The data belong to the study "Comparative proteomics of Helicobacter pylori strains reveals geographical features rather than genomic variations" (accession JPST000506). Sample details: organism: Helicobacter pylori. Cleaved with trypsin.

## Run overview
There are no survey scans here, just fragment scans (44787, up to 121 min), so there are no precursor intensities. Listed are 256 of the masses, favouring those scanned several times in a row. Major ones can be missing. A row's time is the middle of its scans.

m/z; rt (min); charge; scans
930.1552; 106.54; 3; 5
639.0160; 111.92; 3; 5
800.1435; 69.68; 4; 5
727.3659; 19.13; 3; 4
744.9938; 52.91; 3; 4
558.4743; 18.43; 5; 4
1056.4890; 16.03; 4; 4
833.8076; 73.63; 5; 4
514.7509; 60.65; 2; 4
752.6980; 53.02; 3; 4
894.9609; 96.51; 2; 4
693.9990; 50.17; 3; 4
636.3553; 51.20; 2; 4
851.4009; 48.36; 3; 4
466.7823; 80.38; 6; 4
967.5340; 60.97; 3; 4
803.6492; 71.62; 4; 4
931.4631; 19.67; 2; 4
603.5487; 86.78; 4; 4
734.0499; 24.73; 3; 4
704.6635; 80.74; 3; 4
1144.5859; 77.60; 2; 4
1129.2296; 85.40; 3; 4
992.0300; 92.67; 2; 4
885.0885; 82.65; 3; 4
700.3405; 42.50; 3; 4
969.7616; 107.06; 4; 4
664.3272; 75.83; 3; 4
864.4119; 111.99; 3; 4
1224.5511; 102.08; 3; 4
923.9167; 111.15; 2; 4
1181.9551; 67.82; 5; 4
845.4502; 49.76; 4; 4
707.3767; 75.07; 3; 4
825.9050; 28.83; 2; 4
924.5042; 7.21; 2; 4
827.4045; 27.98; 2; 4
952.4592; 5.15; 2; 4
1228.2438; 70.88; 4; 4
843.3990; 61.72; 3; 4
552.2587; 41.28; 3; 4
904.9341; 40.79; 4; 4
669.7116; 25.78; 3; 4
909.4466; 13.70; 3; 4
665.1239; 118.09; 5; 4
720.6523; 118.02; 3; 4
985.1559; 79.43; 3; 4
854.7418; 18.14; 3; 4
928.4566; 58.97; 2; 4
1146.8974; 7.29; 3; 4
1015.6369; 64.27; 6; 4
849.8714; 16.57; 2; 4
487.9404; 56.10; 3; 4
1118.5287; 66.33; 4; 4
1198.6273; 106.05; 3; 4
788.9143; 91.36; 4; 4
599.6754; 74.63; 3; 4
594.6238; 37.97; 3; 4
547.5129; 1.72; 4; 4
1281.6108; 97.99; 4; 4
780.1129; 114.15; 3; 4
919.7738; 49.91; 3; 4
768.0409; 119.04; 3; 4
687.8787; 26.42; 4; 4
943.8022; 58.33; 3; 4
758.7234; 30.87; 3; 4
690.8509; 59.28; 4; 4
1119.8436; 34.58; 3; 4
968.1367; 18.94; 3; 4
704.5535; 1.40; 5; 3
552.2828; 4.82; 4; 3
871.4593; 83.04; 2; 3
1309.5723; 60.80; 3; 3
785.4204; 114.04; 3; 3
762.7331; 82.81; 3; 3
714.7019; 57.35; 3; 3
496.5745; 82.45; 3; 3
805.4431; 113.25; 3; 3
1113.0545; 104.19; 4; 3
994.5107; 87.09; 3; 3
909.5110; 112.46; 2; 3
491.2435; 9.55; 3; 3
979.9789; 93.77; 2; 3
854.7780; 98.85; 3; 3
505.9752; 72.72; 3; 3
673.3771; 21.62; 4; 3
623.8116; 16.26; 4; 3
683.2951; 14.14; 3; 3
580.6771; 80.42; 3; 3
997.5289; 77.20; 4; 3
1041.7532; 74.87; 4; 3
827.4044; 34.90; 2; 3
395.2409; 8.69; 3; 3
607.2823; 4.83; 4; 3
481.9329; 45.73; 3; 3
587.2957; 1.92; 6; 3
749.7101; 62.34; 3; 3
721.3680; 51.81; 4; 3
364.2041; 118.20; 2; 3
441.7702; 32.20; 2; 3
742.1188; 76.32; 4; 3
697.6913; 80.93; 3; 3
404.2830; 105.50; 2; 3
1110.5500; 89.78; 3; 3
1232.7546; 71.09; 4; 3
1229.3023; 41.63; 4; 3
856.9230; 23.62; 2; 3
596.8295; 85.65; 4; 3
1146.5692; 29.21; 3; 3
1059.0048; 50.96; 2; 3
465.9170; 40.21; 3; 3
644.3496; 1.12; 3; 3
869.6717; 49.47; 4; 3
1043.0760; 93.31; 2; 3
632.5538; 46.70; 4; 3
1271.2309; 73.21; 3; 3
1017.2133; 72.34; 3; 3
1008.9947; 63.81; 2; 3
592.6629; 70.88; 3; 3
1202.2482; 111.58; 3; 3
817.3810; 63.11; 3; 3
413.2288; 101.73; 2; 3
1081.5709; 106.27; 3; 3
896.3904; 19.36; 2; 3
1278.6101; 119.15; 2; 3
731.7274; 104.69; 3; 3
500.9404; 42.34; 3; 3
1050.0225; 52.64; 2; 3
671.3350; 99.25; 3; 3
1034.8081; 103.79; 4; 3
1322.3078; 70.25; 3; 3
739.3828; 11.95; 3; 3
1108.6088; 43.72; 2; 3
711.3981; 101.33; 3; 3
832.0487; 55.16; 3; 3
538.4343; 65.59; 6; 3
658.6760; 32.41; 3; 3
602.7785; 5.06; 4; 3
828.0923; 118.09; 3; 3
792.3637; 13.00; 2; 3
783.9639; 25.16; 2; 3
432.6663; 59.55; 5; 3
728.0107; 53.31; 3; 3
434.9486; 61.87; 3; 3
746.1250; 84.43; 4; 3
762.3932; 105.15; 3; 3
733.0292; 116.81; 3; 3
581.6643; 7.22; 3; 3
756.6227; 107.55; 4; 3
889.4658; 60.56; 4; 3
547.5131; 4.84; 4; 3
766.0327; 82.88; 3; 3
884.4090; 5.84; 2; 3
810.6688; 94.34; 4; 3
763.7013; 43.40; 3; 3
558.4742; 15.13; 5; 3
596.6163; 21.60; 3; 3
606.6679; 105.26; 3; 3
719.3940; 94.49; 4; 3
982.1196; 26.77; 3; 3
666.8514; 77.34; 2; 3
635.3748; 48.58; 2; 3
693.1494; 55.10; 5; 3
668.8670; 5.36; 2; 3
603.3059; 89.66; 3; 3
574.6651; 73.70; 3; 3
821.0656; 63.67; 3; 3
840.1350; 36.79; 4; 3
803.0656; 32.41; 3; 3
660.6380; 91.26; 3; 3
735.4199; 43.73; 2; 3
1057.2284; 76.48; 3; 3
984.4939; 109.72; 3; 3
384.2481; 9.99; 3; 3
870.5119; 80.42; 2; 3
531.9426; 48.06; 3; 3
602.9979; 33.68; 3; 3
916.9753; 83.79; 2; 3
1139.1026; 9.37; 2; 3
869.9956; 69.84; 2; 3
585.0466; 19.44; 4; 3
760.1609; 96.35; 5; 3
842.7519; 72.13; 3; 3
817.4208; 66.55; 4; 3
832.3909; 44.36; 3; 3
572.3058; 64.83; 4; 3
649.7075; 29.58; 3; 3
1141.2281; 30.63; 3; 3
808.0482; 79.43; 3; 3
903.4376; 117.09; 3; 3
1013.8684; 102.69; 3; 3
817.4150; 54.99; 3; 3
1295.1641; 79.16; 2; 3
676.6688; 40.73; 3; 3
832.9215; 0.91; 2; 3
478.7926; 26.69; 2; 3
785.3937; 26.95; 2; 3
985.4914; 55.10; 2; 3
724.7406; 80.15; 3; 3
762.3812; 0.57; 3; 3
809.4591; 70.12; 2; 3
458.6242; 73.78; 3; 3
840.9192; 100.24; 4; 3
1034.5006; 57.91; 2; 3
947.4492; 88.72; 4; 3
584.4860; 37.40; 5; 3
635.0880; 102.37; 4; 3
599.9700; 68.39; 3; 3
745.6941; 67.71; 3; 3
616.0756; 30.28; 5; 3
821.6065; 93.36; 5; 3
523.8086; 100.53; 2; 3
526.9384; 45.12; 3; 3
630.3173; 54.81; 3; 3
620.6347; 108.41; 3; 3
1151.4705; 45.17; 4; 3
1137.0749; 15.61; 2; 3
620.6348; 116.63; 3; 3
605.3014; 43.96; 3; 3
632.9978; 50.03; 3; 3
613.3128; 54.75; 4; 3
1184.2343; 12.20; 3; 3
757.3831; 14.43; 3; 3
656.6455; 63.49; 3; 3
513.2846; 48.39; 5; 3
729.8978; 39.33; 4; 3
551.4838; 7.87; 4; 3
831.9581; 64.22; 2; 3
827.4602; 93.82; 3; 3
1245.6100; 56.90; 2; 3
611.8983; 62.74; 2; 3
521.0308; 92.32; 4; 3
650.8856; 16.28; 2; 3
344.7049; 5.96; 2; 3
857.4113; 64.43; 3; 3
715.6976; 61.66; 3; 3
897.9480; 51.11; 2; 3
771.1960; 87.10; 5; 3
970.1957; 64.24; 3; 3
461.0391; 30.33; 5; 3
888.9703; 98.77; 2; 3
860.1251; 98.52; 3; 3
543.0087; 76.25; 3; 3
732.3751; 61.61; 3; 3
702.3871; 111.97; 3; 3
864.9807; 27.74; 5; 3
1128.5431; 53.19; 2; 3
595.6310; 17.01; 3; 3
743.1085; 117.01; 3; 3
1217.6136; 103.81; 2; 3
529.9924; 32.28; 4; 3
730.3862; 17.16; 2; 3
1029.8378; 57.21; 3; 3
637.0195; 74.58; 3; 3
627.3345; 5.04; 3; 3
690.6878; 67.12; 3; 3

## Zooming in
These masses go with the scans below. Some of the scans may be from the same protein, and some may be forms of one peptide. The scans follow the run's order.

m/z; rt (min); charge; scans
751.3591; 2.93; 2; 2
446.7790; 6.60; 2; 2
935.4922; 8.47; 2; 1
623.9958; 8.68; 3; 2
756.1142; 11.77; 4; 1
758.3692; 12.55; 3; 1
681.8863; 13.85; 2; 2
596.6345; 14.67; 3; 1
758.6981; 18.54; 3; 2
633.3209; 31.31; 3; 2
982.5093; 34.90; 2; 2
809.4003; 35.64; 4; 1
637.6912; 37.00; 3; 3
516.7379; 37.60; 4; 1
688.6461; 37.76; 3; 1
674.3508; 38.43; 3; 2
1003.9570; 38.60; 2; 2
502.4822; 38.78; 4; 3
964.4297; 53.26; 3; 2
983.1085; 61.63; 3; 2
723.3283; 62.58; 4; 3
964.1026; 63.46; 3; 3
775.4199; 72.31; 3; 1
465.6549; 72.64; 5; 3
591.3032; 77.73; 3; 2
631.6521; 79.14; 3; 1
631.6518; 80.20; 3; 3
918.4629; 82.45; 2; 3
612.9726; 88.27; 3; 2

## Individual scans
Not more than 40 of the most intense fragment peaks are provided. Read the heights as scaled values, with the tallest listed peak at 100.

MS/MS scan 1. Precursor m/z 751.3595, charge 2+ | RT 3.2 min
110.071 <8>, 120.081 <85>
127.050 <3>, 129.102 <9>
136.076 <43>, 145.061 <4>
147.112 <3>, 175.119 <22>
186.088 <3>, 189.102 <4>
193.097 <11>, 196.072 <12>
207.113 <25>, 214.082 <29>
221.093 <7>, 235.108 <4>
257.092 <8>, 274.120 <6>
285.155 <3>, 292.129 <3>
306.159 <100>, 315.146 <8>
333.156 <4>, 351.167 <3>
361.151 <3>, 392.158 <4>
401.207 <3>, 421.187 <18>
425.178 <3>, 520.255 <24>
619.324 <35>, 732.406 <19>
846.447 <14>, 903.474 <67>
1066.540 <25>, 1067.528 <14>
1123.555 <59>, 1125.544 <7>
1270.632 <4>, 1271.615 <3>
Peptide: GSSFGYGNLVVDMR 99%
From: 2-dehydro-3-deoxyphosphooctonate aldolase (kdsA, A0ABD7CB21)
Identified fragments:
120.081: F immonium
127.050: b2-H2O
136.076: Y immonium
145.061: b2
175.119: y1
193.097: internal GY-CO
207.113: internal SF-CO
214.082: b3-H2O
221.093: internal GY
235.108: internal SF
274.120: internal SFG-H2O
285.155: internal GNL
292.129: internal SFG
306.159: y2
361.151: b4-H2O
392.158: internal GYGN
421.187: y3
520.255: y4
619.324: y5
732.406: y6
846.447: y7
903.474: y8
1066.540: y9
1123.555: y10
1270.632: y11

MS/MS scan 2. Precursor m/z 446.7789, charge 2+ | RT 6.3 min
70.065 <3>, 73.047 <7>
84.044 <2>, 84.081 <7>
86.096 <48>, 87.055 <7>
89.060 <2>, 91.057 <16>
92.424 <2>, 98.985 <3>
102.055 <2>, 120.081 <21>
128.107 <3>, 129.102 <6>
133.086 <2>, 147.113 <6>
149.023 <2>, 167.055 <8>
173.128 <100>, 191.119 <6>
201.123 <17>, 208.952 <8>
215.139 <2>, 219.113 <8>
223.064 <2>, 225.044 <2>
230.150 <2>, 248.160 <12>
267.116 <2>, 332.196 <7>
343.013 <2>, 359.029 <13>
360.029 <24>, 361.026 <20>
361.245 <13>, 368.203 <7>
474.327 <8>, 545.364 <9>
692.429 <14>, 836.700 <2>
Peptide: SLFAILTK 99%
From: Superoxide dismutase [Fe] (sodB, Q9ZKE6)
Identified fragments:
84.081: K-NH3 immonium
86.096: L/I immonium
120.081: F immonium
129.102: y1-H2O
147.113: y1
173.128: a2
191.119: internal FA-CO
201.123: b2
215.139: internal LT
219.113: internal FA
230.150: y2-H2O
248.160: y2
332.196: internal LFA
361.245: y3
474.327: y4
545.364: y5
692.429: y6

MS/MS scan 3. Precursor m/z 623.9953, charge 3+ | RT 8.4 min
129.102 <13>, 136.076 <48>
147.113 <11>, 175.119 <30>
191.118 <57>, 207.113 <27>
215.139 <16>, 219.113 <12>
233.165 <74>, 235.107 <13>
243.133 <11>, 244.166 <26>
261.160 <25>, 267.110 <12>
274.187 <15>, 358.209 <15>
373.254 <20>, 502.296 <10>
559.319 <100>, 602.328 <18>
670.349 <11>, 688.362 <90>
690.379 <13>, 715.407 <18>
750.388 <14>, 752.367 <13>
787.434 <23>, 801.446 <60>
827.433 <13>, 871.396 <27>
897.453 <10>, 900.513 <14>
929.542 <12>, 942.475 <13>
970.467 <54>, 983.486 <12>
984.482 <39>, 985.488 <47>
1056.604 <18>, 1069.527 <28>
Peptide: AFSLEHEGVVLEGEVVR 99%
From: DUF177 domain-containing protein (HGK51_01040, A0ABD7CBK0)
Identified fragments:
175.119: y1
191.118: a2
207.113: internal FS-CO
215.139: internal LE-CO
219.113: b2
235.107: internal FS
243.133: internal LE
267.110: internal EH
274.187: y2
373.254: y3
502.296: y4
559.319: y5
670.349: y6-H2O
688.362: y6
801.446: y7
871.396: b8
900.513: y8
970.467: b9
1056.604: y10
1069.527: b10

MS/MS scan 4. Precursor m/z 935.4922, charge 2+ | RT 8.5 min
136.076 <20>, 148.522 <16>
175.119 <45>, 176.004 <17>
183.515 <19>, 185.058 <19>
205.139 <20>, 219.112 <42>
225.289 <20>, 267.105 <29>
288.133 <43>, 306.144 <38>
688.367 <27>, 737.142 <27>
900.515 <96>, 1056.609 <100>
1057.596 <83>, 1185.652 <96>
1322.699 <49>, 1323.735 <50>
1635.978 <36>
The same neutral mass as scan 3, in a different charge state and at about the same time. The peaks in common include that scan's b2, y1, y6, y8 and y10.
Peptide: AFSLEHEGVVLEGEVVR 99%
From: DUF177 domain-containing protein (HGK51_01040, A0ABD7CBK0)
Identified fragments:
175.119: y1
219.112: b2
288.133: b3-H2O
306.144: b3
688.367: y6
900.515: y8
1056.609: y10
1185.652: y11
1322.699: y12

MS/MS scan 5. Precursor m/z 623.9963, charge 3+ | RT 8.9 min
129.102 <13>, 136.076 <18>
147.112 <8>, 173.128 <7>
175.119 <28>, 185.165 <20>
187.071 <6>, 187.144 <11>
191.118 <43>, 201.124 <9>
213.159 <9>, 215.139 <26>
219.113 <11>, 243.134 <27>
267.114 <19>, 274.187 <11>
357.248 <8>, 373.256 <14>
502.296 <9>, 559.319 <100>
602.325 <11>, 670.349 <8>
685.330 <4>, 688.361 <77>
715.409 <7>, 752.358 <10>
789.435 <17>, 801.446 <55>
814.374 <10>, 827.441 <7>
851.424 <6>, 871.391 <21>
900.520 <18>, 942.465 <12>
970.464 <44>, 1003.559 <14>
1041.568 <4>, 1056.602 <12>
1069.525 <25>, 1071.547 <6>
Same neutral mass as scan 4, at another charge and at about the same time. The peaks in common include scan 4's b2, y1, y6, y8 and y10.
Peptide: AFSLEHEGVVLEGEVVR 99%
From: DUF177 domain-containing protein (HGK51_01040, A0ABD7CBK0)
Identified fragments:
173.128: internal SL-CO
175.119: y1
185.165: internal VL-CO
187.071: internal EG
191.118: a2
201.124: internal SL
213.159: internal VL
215.139: internal LE-CO
219.113: b2
243.134: internal LE
274.187: y2
373.256: y3
502.296: y4
559.319: y5
670.349: y6-H2O
685.330: b6
688.361: y6
801.446: y7
814.374: b7
871.391: b8
900.520: y8
942.465: a9
970.464: b9
1056.602: y10
1069.525: b10

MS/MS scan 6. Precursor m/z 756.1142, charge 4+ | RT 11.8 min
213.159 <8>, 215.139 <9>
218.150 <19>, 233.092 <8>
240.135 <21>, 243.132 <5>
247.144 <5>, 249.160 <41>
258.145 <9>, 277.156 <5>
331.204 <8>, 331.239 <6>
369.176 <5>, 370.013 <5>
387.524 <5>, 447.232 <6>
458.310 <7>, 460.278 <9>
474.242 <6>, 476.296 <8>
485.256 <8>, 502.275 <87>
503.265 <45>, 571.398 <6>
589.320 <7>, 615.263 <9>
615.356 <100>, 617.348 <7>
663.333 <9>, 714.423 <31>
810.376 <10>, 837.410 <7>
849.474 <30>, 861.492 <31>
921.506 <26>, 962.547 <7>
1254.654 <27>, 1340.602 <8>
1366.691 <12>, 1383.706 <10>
Peptide: MKDENQNPLTNHTAGSVYC(cam)FVLGNGVR 60%
From: 2,3-bisphosphoglycerate-independent phosphoglycerate mutase (gpmI, A0AAE7PIL9), if the peptide is right
Identified fragments:
331.204: y3
502.275: y5
615.356: y6
714.423: y7
861.492: y8

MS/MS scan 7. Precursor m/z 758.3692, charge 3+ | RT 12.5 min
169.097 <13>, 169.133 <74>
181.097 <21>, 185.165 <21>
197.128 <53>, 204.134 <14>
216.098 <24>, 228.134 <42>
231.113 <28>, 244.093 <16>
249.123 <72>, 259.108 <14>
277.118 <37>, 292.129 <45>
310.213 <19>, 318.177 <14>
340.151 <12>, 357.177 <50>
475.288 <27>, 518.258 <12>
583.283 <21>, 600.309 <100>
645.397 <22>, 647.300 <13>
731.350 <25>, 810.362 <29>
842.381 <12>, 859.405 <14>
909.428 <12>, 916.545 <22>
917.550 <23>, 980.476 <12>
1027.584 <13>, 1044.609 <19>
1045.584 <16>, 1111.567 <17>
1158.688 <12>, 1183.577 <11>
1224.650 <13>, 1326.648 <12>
Peptide: EFAPVIFDATHSVQMPGGANGK 90%
From: 2-dehydro-3-deoxyphosphooctonate aldolase (kdsA, A0ABD7CB21)
Identified fragments:
204.134: y2
249.123: a2
259.108: b2-H2O
277.118: b2
310.213: internal PVI
318.177: y3
583.283: y7-NH3
600.309: y7
731.350: y8
842.381: y9-NH3
859.405: y9

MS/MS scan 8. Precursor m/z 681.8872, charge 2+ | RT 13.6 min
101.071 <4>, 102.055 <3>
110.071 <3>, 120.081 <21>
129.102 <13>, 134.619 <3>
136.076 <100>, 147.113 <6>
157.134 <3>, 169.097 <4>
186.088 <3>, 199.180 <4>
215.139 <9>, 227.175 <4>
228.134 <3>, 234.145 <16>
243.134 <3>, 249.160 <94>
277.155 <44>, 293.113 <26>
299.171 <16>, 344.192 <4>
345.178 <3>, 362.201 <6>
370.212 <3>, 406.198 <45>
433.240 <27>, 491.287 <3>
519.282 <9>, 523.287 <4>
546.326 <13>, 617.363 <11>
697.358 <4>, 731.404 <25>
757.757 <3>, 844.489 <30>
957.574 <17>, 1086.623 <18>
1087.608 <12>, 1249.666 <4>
Peptide: IYEILNAIAQSK 99%
From: 3',5'-cyclic-nucleotide phosphodiesterase (HP_1042, O25683)
Identified fragments:
101.071: Q immonium
102.055: E immonium
129.102: y1-H2O
136.076: Y immonium
147.113: y1
186.088: internal NA
199.180: internal IL-CO
215.139: internal EI-CO
227.175: internal IL
228.134: internal LN
234.145: y2
243.134: internal EI
249.160: a2
277.155: b2
293.113: internal YE
299.171: internal LNA
344.192: y3-H2O
345.178: y3-NH3
362.201: y3
370.212: internal NAIA
406.198: b3
433.240: y4
491.287: a4
519.282: b4
546.326: y5
617.363: y6
731.404: y7
844.489: y8
957.574: y9
1086.623: y10

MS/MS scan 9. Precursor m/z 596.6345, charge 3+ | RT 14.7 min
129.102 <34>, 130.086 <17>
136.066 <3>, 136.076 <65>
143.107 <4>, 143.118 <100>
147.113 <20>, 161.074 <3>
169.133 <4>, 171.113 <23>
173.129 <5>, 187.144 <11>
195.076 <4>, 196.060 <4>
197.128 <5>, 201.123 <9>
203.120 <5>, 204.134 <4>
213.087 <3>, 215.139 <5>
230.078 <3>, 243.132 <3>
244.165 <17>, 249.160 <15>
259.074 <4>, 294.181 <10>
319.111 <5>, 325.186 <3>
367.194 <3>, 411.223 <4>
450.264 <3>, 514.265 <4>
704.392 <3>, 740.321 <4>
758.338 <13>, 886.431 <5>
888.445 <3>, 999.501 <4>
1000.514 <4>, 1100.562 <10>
Peptide: GLEM(ox)LQTIKDEFGYK 99%
From: 2-dehydro-3-deoxyphosphooctonate aldolase (kdsA, A0ABD7CB21)
Identified fragments:
129.102: y1-H2O
130.086: y1-NH3
136.076: Y immonium
143.118: a2
147.113: y1
171.113: b2
187.144: internal TI-CO
197.128: internal TI-H2O
215.139: internal TI
243.132: internal LE
367.194: y3
514.265: y4
740.321: y6-H2O
758.338: y6
886.431: y7
1100.562: y9

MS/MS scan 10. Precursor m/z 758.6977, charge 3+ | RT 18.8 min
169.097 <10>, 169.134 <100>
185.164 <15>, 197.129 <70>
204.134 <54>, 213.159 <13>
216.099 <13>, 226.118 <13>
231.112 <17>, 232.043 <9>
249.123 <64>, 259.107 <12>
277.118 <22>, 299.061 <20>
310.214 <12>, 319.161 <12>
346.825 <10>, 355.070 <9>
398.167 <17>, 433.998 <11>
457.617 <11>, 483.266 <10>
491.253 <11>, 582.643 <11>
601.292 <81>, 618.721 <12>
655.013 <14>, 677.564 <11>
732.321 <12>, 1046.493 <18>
Against scan 7, this peptide measures about 0.99 Da heavier. Shared peaks include that scan's b2 and y2. Moved by the same mass: that scan's y3 to 319.161, y7 to 601.292.
Peptide: EFAPVIFDATHSVQMPGGAN(deam)GK 90%
From: 2-dehydro-3-deoxyphosphooctonate aldolase (kdsA, A0ABD7CB21)
Identified fragments:
204.134: y2
249.123: a2
259.107: b2-H2O
277.118: b2
310.214: internal PVI
319.161: y3
398.167: internal PGGAN(deam)
601.292: y7
1046.493: y11

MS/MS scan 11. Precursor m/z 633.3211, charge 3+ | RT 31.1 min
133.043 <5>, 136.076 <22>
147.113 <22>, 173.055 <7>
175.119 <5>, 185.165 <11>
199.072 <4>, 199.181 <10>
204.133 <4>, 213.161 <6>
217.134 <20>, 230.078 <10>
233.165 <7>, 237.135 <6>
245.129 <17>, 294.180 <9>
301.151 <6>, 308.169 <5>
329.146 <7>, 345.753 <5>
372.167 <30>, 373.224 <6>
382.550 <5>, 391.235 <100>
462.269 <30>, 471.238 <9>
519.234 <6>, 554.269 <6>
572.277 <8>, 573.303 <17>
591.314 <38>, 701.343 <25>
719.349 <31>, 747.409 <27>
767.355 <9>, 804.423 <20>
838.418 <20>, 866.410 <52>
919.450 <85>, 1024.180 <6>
Peptide: YAHVTFFIN(deam)GGVEAPFK 90%
From: 2,3-bisphosphoglycerate-independent phosphoglycerate mutase (gpmI, A0AAE7PIL9)
Identified fragments:
136.076: Y immonium
147.113: y1
173.055: internal N(deam)G
217.134: internal PF-CO
230.078: internal N(deam)GG
237.135: internal HV
245.129: internal PF
294.180: y2
308.169: internal AHV
329.146: internal N(deam)GGV
372.167: b3
373.224: y3-H2O
391.235: y3
462.269: y4
471.238: b4
554.269: b5-H2O
572.277: b5
573.303: y5-H2O
591.314: y5
701.343: b6-H2O
719.349: b6
747.409: y7
804.423: y8
838.418: a7
866.410: b7
919.450: y9

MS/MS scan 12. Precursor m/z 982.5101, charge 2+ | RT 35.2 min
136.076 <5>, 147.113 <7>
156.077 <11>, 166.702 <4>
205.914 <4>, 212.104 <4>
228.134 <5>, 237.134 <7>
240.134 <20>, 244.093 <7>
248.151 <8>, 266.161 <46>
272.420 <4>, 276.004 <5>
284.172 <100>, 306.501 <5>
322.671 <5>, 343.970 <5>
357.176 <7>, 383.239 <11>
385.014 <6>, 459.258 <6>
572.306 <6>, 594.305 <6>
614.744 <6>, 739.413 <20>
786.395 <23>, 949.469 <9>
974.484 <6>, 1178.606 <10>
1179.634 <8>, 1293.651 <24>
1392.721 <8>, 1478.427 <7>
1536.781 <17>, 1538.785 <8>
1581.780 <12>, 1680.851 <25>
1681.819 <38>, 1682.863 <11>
Peptide: KEGLGSVDYYINELVHK 99%
From: Superoxide dismutase [Fe] (sodB, Q9ZKE6)
Identified fragments:
136.076: Y immonium
147.113: y1
228.134: internal IN
237.134: internal VH
240.134: b2-H2O
244.093: internal NE
266.161: y2-H2O
284.172: y2
357.176: internal INE
383.239: y3
572.306: b6
739.413: y6
786.395: b8
949.469: b9
1178.606: y9
1293.651: y10
1392.721: y11
1536.781: y13
1581.780: b14
1680.851: b15

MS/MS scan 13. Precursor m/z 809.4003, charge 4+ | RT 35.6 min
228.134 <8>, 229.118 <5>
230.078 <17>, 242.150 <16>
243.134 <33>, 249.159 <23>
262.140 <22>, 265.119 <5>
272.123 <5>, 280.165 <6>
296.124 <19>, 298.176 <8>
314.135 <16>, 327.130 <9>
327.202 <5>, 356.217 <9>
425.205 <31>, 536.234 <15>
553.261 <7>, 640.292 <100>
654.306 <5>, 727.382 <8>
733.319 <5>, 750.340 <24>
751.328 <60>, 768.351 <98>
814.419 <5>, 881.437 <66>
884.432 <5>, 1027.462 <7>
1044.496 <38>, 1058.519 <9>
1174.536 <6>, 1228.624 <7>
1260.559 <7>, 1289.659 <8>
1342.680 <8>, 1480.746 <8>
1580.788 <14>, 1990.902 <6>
Peptide: IELAYHSLMGLNHTPLSPSEYIQSQYDK 99%
From: 2,3-bisphosphoglycerate-independent phosphoglycerate mutase (gpmI, A0AAE7PIL9)
Identified fragments:
228.134: internal LN
242.150: internal IQ
243.134: b2
262.140: y2
272.123: internal SPS
280.165: internal PLS-H2O
296.124: internal PSE-H2O
298.176: internal PLS
314.135: internal PSE
356.217: b3
425.205: y3
536.234: y4-NH3
553.261: y4
640.292: y5
727.382: b6
750.340: y6-H2O
751.328: y6-NH3
768.351: y6
814.419: b7
881.437: y7
1027.462: y8-NH3
1044.496: y8
1058.519: b9
1228.624: b11
1260.559: y10
1342.680: b12
1580.788: b14

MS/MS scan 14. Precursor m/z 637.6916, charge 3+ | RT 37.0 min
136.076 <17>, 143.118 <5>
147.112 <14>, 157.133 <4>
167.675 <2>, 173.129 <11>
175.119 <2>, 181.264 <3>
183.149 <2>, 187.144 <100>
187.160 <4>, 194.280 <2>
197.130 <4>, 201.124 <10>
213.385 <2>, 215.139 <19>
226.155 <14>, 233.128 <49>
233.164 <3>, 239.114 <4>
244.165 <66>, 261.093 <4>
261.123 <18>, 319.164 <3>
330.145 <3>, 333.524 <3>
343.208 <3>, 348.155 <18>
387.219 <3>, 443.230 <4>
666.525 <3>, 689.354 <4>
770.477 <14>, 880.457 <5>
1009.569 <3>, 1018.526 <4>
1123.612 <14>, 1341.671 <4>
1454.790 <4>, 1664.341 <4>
Peptide: TLPYSLIDTHGLSVGLPK 90%
From: 2,3-bisphosphoglycerate-independent phosphoglycerate mutase (gpmI, A0AAE7PIL9)
Identified fragments:
136.076: Y immonium
147.112: y1
173.129: internal SL-CO
187.144: a2
197.130: b2-H2O
201.124: internal SL
215.139: b2
226.155: y2-H2O
233.128: internal PY-CO
239.114: internal TH
244.165: y2
261.123: internal PY
330.145: internal PYS-H2O
348.155: internal PYS
689.354: internal PYSLID
770.477: y8
1123.612: y11

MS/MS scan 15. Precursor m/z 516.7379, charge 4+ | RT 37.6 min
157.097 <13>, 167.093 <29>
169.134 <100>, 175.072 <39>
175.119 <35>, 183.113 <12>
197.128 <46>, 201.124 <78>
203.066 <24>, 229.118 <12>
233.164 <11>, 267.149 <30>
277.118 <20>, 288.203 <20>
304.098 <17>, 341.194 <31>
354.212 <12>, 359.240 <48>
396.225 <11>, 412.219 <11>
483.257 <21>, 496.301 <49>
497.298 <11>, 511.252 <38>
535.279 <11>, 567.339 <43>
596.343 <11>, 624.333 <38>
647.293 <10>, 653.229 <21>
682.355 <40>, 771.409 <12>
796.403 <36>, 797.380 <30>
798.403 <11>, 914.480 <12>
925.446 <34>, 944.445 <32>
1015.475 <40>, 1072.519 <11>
Peptide: DSMGDFLSPVAFDFH(cam)HGK 35%
From: Superoxide dismutase [Fe] (sodB, Q9ZKE6), if the peptide is right
Identified fragments:
175.072: a2
203.066: b2
304.098: internal MGD
341.194: y3
535.279: y4
653.229: b6
682.355: y5
797.380: y6
944.445: y7
1015.475: y8

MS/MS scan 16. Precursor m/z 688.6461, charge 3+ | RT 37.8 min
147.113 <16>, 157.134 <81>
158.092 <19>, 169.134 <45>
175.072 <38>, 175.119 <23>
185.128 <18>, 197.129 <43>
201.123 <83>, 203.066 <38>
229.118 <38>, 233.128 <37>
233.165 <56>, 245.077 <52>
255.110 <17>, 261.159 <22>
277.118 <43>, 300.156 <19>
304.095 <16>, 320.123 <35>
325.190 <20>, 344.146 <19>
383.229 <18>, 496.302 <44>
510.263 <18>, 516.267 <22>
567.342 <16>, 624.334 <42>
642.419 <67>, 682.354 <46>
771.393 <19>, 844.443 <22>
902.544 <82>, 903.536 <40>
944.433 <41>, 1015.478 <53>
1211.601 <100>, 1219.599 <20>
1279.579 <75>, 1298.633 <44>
Peptide: DSMGDFLSPVAFDFHH(cam)GK 15%; DSMGDFLSPVAFDFH(cam)HGK 15%
From: Superoxide dismutase [Fe] (sodB, Q9ZKE6), if the peptide is right
Identified fragments, assuming the first:
147.113: y1
175.072: a2
203.066: b2
304.095: internal MGD
320.123: internal GDF
682.354: y5
771.393: y13-NH3++
944.433: y7
1015.478: y8
1211.601: y10
1298.633: y11

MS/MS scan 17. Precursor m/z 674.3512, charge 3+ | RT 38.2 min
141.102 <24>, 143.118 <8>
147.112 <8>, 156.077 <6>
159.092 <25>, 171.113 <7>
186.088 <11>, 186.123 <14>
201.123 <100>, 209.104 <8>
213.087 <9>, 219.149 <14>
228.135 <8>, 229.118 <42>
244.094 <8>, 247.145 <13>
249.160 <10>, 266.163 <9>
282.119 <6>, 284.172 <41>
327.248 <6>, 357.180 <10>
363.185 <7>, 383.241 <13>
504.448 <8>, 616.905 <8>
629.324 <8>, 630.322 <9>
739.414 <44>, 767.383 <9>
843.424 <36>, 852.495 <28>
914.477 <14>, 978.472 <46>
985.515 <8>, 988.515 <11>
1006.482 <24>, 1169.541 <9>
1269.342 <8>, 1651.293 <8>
Relative to scan 12, the neutral mass is about 57.03 Da heavier. Shared peaks include that scan's y1, y2, y3 and y6. Shifted by that mass: scan 12's b6 to 629.324, b8 to 843.424, b9 to 1006.482.
Peptide: K(cam)EGLGSVDYYINELVHK 65%; (cam)-KEGLGSVDYYINELVHK 20%
From: Superoxide dismutase [Fe] (sodB, Q9ZKE6)
Identified fragments, assuming the first:
147.112: y1
228.135: internal GLG
266.163: y2-H2O
284.172: y2
357.180: internal INE
383.241: y3
629.324: b6
739.414: y6
843.424: b8
852.495: y7
1006.482: b9
1169.541: b10

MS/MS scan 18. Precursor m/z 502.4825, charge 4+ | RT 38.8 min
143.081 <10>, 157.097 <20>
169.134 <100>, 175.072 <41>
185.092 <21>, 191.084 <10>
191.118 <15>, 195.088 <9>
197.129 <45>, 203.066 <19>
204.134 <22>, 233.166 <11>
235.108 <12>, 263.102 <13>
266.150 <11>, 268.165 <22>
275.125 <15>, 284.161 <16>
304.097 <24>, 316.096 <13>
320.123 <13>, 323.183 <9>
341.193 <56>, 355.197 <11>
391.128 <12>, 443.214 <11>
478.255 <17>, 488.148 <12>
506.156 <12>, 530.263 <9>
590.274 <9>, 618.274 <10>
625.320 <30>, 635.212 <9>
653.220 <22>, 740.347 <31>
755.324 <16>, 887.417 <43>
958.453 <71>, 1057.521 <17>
Peptide: DSMGDFLSPVAFDFHHGK 99%
From: Superoxide dismutase [Fe] (sodB, Q9ZKE6)
Identified fragments:
157.097: internal SP-CO
169.134: internal PV-CO
175.072: a2
185.092: internal SP
195.088: internal HG
197.129: internal PV
203.066: b2
204.134: y2
235.108: internal DF-CO
263.102: internal DF
266.150: internal SPV-H2O
268.165: internal PVA
275.125: internal HH
284.161: internal SPV
304.097: internal MGD
316.096: b3-H2O
320.123: internal GDF
323.183: y3-H2O
341.193: y3
355.197: internal SPVA
391.128: b4
478.255: y4
488.148: b5-H2O
506.156: b5
530.263: internal PVAFD
625.320: y5
635.212: b6-H2O
653.220: b6
740.347: y6
887.417: y7
958.453: y8
1057.521: y9

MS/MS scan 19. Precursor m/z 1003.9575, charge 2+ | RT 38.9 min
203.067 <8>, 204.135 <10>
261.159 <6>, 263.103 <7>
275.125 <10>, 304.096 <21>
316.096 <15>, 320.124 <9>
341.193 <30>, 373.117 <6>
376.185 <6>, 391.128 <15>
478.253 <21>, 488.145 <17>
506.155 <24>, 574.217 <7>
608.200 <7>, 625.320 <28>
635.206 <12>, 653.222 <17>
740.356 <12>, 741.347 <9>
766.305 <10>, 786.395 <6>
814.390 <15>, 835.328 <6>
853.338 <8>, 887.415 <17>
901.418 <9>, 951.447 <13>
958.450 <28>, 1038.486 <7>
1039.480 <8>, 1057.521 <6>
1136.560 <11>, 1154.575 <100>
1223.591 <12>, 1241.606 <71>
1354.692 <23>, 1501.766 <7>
Same neutral mass as scan 18, in a different charge state and at about the same time. The peaks in common include that scan's b6, y2, y3, y4, y5, y7, y8 and y9.
Peptide: DSMGDFLSPVAFDFHHGK 99%
From: Superoxide dismutase [Fe] (sodB, Q9ZKE6)
Identified fragments:
203.067: b2
204.135: y2
261.159: internal FL
263.103: internal DF
275.125: internal HH
304.096: internal MGD
316.096: b3-H2O
320.124: internal GDF
341.193: y3
373.117: b4-H2O
376.185: internal DFL
391.128: b4
478.253: y4
488.145: b5-H2O
506.155: b5
625.320: y5
653.222: b6
766.305: b7
835.328: b8-H2O
853.338: b8
887.415: y7
958.450: y8
1057.521: y9
1136.560: y10-H2O
1154.575: y10
1223.591: y11-H2O
1241.606: y11
1354.692: y12
1501.766: y13

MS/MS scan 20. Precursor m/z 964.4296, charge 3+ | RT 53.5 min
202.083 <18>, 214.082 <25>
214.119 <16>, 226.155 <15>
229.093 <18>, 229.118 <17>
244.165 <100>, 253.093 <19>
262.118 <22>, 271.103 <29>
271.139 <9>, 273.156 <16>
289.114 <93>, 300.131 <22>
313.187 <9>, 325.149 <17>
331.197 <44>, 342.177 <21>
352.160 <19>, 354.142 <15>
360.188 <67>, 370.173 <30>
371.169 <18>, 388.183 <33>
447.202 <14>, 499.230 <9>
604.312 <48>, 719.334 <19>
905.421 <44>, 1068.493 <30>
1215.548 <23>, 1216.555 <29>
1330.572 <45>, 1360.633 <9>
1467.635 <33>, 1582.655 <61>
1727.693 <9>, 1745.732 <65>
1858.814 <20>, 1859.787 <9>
Peptide: SSGGVFNNAAQIYN(deam)HDFYWDC(cam)LSPK 98%
From: Superoxide dismutase [Fe] (sodB, Q9ZKE6)
Identified fragments:
202.083: internal SGG
214.082: b3-H2O
214.119: internal GGV
226.155: y2-H2O
229.093: internal NN
244.165: y2
253.093: internal N(deam)H
262.118: internal FN
271.103: b4-H2O
271.139: internal AAQ
289.114: b4
300.131: internal NNA
313.187: y3-H2O
331.197: y3
360.188: a5
370.173: b5-H2O
371.169: internal NNAA
388.183: b5
604.312: y5
719.334: y6
905.421: b10
1068.493: y8
1215.548: y9
1216.555: y9 M+1
1330.572: y10
1467.635: y11
1582.655: y12
1727.693: y13-H2O
1745.732: y13
1858.814: y14

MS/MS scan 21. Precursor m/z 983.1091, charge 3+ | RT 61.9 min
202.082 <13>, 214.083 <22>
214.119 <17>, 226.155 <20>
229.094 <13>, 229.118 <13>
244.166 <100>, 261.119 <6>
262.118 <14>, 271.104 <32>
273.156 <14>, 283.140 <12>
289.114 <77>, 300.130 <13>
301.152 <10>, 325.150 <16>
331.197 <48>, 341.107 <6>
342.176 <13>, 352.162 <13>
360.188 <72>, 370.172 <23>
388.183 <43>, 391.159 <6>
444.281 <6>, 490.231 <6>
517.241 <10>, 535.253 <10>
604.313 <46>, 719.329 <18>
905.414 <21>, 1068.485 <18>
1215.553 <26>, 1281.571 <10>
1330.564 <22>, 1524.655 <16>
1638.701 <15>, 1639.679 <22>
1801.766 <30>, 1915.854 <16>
Against scan 20, the neutral mass is about 56.04 Da heavier. The peaks in common include scan 20's b5, b10, y2, y3, y5, y8, y9 and y10. Moved by the same mass: that scan's y12 to 1638.701, y13 to 1801.766.
Peptide: SSGGVFNNAAQIYNH(cam)DFYWDC(cam)LSPK 90%
From: Superoxide dismutase [Fe] (sodB, Q9ZKE6)
Identified fragments:
202.082: internal SGG
214.083: b3-H2O
214.119: internal GGV
226.155: y2-H2O
229.094: internal NN
244.166: y2
261.119: a4
262.118: internal FN
271.104: b4-H2O
289.114: b4
300.130: internal NNA
301.152: internal SGGV
331.197: y3
360.188: a5
370.172: b5-H2O
388.183: b5
444.281: y4
517.241: b6-H2O
535.253: b6
604.313: y5
905.414: b10
1068.485: y8
1215.553: y9
1330.564: y10
1524.655: y11
1638.701: y12
1801.766: y13

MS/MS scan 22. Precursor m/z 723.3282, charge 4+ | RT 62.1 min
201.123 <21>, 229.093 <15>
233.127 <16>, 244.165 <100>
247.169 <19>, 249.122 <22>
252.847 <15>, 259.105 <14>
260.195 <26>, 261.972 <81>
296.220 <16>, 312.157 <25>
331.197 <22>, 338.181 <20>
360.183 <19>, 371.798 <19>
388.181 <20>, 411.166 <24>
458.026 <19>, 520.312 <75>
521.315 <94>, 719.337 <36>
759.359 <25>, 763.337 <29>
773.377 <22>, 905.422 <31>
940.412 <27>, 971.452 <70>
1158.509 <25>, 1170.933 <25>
Compared with scan 21, this peptide measures about 57.02 Da lighter. The peaks in common include scan 21's b5, y2 and y3.
Peptide: SSGGVFNNAAQIYNHDFYWDC(cam)LSPK 90%
From: Superoxide dismutase [Fe] (sodB, Q9ZKE6)
Identified fragments:
244.165: y2
331.197: y3
388.181: b5
719.337: y6
763.337: b8

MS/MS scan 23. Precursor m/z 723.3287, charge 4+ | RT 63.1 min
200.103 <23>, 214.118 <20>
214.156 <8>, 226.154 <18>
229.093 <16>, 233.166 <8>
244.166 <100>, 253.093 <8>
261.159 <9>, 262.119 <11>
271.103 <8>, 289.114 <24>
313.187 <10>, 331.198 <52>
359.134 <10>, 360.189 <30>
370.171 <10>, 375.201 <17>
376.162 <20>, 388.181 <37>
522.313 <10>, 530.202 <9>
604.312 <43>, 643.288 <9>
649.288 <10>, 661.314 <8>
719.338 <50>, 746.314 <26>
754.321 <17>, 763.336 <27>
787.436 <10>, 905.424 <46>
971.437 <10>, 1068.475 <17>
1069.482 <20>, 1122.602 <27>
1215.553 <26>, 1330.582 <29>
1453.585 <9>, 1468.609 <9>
The same precursor as scan 22. The peaks in common include that scan's b5, b8, y2, y3 and y6.
Peptide: SSGGVFNNAAQIYNHDFYWDC(cam)LSPK 99%
From: Superoxide dismutase [Fe] (sodB, Q9ZKE6)
Identified fragments:
200.103: internal AQ
214.118: internal GGV
226.154: y2-H2O
229.093: internal NN
244.166: y2
253.093: internal HD
262.119: internal FN
271.103: b4-H2O
289.114: b4
313.187: y3-H2O
331.198: y3
360.189: a5
370.171: b5-H2O
376.162: internal FNN
388.181: b5
530.202: internal YNHD
604.312: y5
649.288: b7
719.338: y6
746.314: b8-NH3
763.336: b8
905.424: b10
1068.475: y8
1069.482: y8 M+1
1215.553: y9
1330.582: y10

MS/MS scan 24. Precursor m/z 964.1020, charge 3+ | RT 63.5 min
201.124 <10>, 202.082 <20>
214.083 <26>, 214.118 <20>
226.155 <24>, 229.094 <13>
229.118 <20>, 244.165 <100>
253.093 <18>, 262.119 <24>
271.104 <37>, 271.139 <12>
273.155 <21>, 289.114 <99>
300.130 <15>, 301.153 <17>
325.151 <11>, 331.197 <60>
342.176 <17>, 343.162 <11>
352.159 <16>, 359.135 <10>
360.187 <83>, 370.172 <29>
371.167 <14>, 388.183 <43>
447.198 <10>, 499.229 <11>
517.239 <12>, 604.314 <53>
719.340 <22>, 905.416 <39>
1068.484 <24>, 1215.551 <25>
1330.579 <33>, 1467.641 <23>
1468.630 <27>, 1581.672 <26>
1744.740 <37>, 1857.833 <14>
The same neutral mass as scan 22, at another charge. Shared peaks include scan 22's b5, y2, y3 and y6.
Peptide: SSGGVFNNAAQIYNHDFYWDC(cam)LSPK 99%
From: Superoxide dismutase [Fe] (sodB, Q9ZKE6)
Identified fragments:
201.124: internal LS
202.082: internal SGG
214.083: b3-H2O
214.118: internal GGV
226.155: y2-H2O
229.094: internal NN
244.165: y2
253.093: internal HD
262.119: internal FN
271.104: b4-H2O
271.139: internal AAQ
289.114: b4
300.130: internal NNA
301.153: internal SGGV
331.197: y3
360.187: a5
370.172: b5-H2O
371.167: internal NNAA
388.183: b5
447.198: internal FNNA
517.239: b6-H2O
604.314: y5
719.340: y6
905.416: b10
1068.484: y8
1215.551: y9
1330.579: y10
1467.641: y11
1581.672: y12
1744.740: y13
1857.833: y14

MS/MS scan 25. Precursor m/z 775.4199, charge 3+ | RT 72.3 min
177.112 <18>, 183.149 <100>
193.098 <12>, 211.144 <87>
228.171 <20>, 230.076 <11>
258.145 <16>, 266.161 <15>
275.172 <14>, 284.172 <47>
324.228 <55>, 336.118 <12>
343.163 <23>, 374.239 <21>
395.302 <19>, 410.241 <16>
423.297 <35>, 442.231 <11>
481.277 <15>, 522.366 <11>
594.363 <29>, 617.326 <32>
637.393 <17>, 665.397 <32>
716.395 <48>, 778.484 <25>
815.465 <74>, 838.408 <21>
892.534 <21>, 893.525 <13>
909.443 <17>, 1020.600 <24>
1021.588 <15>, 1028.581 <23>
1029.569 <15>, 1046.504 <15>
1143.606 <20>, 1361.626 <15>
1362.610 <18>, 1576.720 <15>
Peptide: KVPLLVVDVWEHAYYIDHK 90%
From: Superoxide dismutase [Fe] (sodB, Q9ZKE6)
Identified fragments:
211.144: b2-NH3
228.171: b2
266.161: y2-H2O
284.172: y2
324.228: internal PLL
423.297: internal VPLL
522.366: internal PLLVV
637.393: internal PLLVVD
838.408: y6
909.443: y7
1046.504: y8
1361.626: y10
Further peaks fit a co-eluting peptide: APLAQIAINAGYDGGVVVNEVQK (3+, m/z 776.09): y2 275.172, y3 374.239, b5 481.277, b6 594.363, y5 617.326, b7 665.397, y6 716.395, b8 778.484, y7 815.465, y11 1143.606

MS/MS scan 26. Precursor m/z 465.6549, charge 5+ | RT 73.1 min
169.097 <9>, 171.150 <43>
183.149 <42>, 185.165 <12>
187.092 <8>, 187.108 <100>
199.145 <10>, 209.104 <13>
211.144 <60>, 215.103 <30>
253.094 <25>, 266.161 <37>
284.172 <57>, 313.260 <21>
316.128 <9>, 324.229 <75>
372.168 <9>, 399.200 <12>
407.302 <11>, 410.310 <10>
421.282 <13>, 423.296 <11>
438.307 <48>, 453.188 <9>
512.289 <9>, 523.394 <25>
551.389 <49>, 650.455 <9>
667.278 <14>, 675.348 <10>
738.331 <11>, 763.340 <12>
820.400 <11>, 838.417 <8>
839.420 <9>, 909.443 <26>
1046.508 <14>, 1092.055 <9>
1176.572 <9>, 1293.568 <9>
The same neutral mass as scan 25, at another charge. Recurring here: scan 25's y2, y6, y7 and y8.
Peptide: KVPLLVVDVWEHAYYIDHK 99%
From: Superoxide dismutase [Fe] (sodB, Q9ZKE6)
Identified fragments:
211.144: b2-NH3
266.161: y2-H2O
284.172: y2
324.229: internal PLL
372.168: internal HAY
399.200: y3
410.310: a4
421.282: b4-NH3
423.296: internal VPLL
438.307: b4
453.188: internal WEH
512.289: y4
523.394: a5
551.389: b5
650.455: b6
675.348: y5
820.400: y6-H2O
838.417: y6
839.420: y6 M+1
909.443: y7
1046.508: y8

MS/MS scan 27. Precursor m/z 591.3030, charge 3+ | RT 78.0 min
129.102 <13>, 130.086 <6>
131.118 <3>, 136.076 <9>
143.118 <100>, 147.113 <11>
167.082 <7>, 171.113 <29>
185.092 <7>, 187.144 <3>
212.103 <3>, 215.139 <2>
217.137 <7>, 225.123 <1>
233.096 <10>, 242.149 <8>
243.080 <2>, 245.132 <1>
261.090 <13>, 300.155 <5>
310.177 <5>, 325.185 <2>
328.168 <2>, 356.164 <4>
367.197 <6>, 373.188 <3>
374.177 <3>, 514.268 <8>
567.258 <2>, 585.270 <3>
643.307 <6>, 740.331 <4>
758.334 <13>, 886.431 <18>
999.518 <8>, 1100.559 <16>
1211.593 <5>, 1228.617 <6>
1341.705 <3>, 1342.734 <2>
Compared with scan 9, the neutral mass is about 15.99 Da lighter. The peaks in common include scan 9's b2, y1, y3, y4, y6, y7 and y9.
Peptide: GLEMLQTIKDEFGYK 99%
From: 2-dehydro-3-deoxyphosphooctonate aldolase (kdsA, A0ABD7CB21)
Identified fragments:
129.102: y1-H2O
130.086: y1-NH3
136.076: Y immonium
143.118: a2
147.113: y1
171.113: b2
187.144: internal TI-CO
215.139: internal TI
217.137: internal ML-CO
233.096: internal EM-CO
242.149: internal LQ
243.080: internal EM-H2O
245.132: internal ML
261.090: internal EM
300.155: b3
310.177: y2
356.164: internal LEM-H2O
367.197: y3
373.188: internal MLQ
374.177: internal LEM
514.268: y4
643.307: y5
740.331: y6-H2O
758.334: y6
886.431: y7
999.518: y8
1100.559: y9
1211.593: y10-NH3
1228.617: y10
1341.705: y11

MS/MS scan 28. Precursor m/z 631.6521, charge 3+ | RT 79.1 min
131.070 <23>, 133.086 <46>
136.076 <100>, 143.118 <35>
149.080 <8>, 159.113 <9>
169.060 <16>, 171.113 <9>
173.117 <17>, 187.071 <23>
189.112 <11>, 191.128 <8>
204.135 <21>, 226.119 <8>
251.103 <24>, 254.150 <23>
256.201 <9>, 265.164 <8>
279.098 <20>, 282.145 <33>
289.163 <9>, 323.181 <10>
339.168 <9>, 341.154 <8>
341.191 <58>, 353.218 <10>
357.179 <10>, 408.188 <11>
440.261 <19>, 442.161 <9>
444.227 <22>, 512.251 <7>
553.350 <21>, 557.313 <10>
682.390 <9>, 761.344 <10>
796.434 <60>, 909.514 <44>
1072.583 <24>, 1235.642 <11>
Peptide: EGLGSVDYYINELVHK(cam) 55%; EGLGSVDYYINELVH(cam)K 20%
From: Superoxide dismutase [Fe] (sodB, Q9ZKE6), if the peptide is right
Identified fragments, assuming the first:
136.076: Y immonium
143.118: internal GL-CO
169.060: b2-H2O
171.113: internal GL
187.071: b2
204.135: y1
251.103: internal DY-CO
279.098: internal DY
282.145: b3-H2O
323.181: y2-H2O
339.168: b4-H2O
341.191: y2
357.179: b4
440.261: y3
442.161: internal DYY
553.350: y4
682.390: y5
796.434: y6
909.514: y7
1072.583: y8
1235.642: y9

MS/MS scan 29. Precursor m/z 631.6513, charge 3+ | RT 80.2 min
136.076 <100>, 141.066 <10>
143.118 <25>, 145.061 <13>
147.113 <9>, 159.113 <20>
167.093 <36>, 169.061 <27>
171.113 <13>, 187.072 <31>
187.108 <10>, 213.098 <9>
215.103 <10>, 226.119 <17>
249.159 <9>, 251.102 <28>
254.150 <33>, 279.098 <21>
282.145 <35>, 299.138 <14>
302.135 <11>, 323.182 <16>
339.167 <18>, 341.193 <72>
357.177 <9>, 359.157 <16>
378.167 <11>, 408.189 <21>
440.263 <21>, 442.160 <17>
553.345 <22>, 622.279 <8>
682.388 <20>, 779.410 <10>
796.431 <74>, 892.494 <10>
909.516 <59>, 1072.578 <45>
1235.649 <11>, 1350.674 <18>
Peptide: EGLGSVDYYINELVH(cam)K 85%
From: Superoxide dismutase [Fe] (sodB, Q9ZKE6)
Identified fragments:
136.076: Y immonium
143.118: internal GL-CO
145.061: internal GS
147.113: y1
159.113: internal SV-CO
169.061: b2-H2O
171.113: internal GL
187.072: b2
187.108: internal SV
215.103: internal VD
251.102: internal DY-CO
279.098: internal DY
282.145: b3-H2O
302.135: internal SVD
323.182: y2-H2O
339.167: b4-H2O
341.193: y2
357.177: b4
359.157: internal GSVD
378.167: internal VDY
440.263: y3
442.160: internal DYY
553.345: y4
682.388: y5
779.410: y6-NH3
796.431: y6
892.494: y7-NH3
909.516: y7
1072.578: y8
1235.649: y9
1350.674: y10

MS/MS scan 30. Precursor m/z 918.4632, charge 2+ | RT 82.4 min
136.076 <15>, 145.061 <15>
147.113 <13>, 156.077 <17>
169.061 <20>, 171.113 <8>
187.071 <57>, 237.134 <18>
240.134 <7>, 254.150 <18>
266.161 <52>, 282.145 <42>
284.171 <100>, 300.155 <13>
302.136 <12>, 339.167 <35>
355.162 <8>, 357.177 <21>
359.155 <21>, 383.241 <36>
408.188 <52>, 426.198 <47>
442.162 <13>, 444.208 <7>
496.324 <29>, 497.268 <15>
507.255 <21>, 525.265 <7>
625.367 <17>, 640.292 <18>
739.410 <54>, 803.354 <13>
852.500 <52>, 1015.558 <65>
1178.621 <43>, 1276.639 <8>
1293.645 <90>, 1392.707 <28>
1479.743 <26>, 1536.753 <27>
Against scan 29, this peptide measures about 57.02 Da lighter. Shared peaks include scan 29's b2, b4 and y1. Shifted by that mass: that scan's y2 to 284.171, y3 to 383.241, y4 to 496.324, y5 to 625.367, y6 to 739.410.
Peptide: EGLGSVDYYINELVHK 99%
From: Superoxide dismutase [Fe] (sodB, Q9ZKE6)
Identified fragments:
136.076: Y immonium
145.061: internal GS
147.113: y1
169.061: b2-H2O
171.113: internal GL
187.071: b2
237.134: internal VH
266.161: y2-H2O
282.145: b3-H2O
284.171: y2
300.155: b3
302.136: internal SVD
339.167: b4-H2O
357.177: b4
359.155: internal GSVD
383.241: y3
426.198: b5-H2O
442.162: internal DYY
444.208: b5
496.324: y4
525.265: b6-H2O
625.367: y5
640.292: b7-H2O
739.410: y6
803.354: b8-H2O
852.500: y7
1015.558: y8
1178.621: y9
1293.645: y10
1392.707: y11
1479.743: y12

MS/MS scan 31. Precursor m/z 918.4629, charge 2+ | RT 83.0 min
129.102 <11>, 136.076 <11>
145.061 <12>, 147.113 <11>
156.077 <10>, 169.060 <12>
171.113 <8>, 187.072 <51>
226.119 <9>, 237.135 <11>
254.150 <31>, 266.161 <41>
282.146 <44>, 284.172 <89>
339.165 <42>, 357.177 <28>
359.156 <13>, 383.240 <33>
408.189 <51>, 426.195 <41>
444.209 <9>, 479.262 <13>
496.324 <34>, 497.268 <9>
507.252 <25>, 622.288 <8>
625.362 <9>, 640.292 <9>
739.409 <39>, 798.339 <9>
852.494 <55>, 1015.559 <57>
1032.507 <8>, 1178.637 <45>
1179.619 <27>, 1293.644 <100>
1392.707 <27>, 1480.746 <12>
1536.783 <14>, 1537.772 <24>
The same precursor as scan 30. The peaks in common include that scan's y3, y4, y5, y6, y7, y8, y10 and y11.
Peptide: EGLGSVDYYINELVHK 99%
From: Superoxide dismutase [Fe] (sodB, Q9ZKE6)
Identified fragments:
129.102: y1-H2O
136.076: Y immonium
145.061: internal GS
147.113: y1
169.060: b2-H2O
171.113: internal GL
187.072: b2
237.135: internal VH
266.161: y2-H2O
282.146: b3-H2O
284.172: y2
339.165: b4-H2O
357.177: b4
359.156: internal GSVD
383.240: y3
426.195: b5-H2O
444.209: b5
479.262: internal ELVH
496.324: y4
625.362: y5
640.292: b7-H2O
739.409: y6
852.494: y7
1015.559: y8
1293.644: y10
1392.707: y11
1536.783: y13

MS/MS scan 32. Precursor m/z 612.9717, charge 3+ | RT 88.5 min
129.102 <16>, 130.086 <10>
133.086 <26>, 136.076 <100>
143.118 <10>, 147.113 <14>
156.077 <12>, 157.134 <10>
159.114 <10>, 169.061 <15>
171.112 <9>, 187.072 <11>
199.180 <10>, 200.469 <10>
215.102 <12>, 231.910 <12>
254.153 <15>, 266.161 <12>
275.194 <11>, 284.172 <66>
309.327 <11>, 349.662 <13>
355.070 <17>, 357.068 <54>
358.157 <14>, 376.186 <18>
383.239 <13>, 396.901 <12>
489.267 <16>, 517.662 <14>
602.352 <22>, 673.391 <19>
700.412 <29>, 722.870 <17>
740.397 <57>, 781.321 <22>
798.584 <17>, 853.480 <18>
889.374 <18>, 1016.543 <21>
Against scan 30, the neutral mass is about 0.98 Da heavier. The peaks in common include scan 30's b2, y1, y2 and y3. Moved by the same mass: scan 30's y6 to 740.397, y7 to 853.480, y8 to 1016.543.
Peptide: EGLGSVDYYIN(deam)ELVHK 85%
From: Superoxide dismutase [Fe] (sodB, Q9ZKE6)
Identified fragments:
129.102: y1-H2O
130.086: y1-NH3
136.076: Y immonium
147.113: y1
169.061: b2-H2O
187.072: b2
266.161: y2-H2O
284.172: y2
383.239: y3
740.397: y6
853.480: y7
1016.543: y8

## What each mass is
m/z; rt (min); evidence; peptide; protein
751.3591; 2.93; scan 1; GSSFGYGNLVVDMR; kdsA
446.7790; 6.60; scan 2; SLFAILTK; sodB
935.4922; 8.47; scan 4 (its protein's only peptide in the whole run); AFSLEHEGVVLEGEVVR; DUF177 domain-containing protein (A0ABD7CBK0) (rests on one peptide)
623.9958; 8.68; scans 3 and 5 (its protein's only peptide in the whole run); AFSLEHEGVVLEGEVVR; DUF177 domain-containing protein (A0ABD7CBK0) (rests on one peptide)
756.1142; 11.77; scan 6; MKDENQNPLTNHTAGSVYC(cam)FVLGNGVR (uncertain); gpmI, if the peptide is right
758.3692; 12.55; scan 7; EFAPVIFDATHSVQMPGGANGK; kdsA
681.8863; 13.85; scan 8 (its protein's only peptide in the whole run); IYEILNAIAQSK; HP_1042 (rests on one peptide)
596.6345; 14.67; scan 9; GLEM(ox)LQTIKDEFGYK; kdsA
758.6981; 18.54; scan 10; EFAPVIFDATHSVQMPGGAN(deam)GK; kdsA
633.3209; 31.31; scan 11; YAHVTFFIN(deam)GGVEAPFK; gpmI
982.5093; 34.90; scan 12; KEGLGSVDYYINELVHK; sodB
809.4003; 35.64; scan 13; IELAYHSLMGLNHTPLSPSEYIQSQYDK; gpmI
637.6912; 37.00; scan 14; TLPYSLIDTHGLSVGLPK; gpmI
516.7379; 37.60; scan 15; DSMGDFLSPVAFDFH(cam)HGK (only a guess); sodB, if the peptide is right
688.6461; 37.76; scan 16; DSMGDFLSPVAFDFHH(cam)GK (only a guess); sodB, if the peptide is right
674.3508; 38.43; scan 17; K(cam)EGLGSVDYYINELVHK (site uncertain); sodB
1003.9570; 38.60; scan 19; DSMGDFLSPVAFDFHHGK; sodB
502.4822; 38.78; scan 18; DSMGDFLSPVAFDFHHGK; sodB
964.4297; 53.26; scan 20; SSGGVFNNAAQIYN(deam)HDFYWDC(cam)LSPK; sodB
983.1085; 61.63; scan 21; SSGGVFNNAAQIYNH(cam)DFYWDC(cam)LSPK; sodB
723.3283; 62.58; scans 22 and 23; SSGGVFNNAAQIYNHDFYWDC(cam)LSPK; sodB
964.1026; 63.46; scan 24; SSGGVFNNAAQIYNHDFYWDC(cam)LSPK; sodB
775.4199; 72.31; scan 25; KVPLLVVDVWEHAYYIDHK; sodB
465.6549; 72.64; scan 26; KVPLLVVDVWEHAYYIDHK; sodB
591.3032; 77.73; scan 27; GLEMLQTIKDEFGYK; kdsA
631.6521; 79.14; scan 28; EGLGSVDYYINELVHK(cam) (uncertain); sodB, if the peptide is right
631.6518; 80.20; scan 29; EGLGSVDYYINELVH(cam)K; sodB
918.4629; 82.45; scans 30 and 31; EGLGSVDYYINELVHK; sodB
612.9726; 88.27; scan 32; EGLGSVDYYIN(deam)ELVHK; sodB

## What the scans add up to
- Scans 1, 7, 9, 10 and 27: 3 peptides of 2-dehydro-3-deoxyphosphooctonate aldolase (kdsA, A0ABD7CB21). These scans cover residues 69-83, 174-187 and 194-215 of its 276 residues.
- Scans 2, 12, 17, 18, 19, 20, 21, 22, 23, 24, 25, 26, 29, 30, 31 and 32: 6 peptides of Superoxide dismutase [Fe] (sodB, Q9ZKE6). These scans cover residues 12-29, 51-83, 149-167 and 195-211 of its 213 residues. Scans 15, 16 and 28 may belong here too.
- Scans 11, 13 and 14: 3 peptides of 2,3-bisphosphoglycerate-independent phosphoglycerate mutase (gpmI, A0AAE7PIL9). These scans cover residues 38-55, 190-217 and 321-337 of its 491 residues. Scan 6 may belong here too.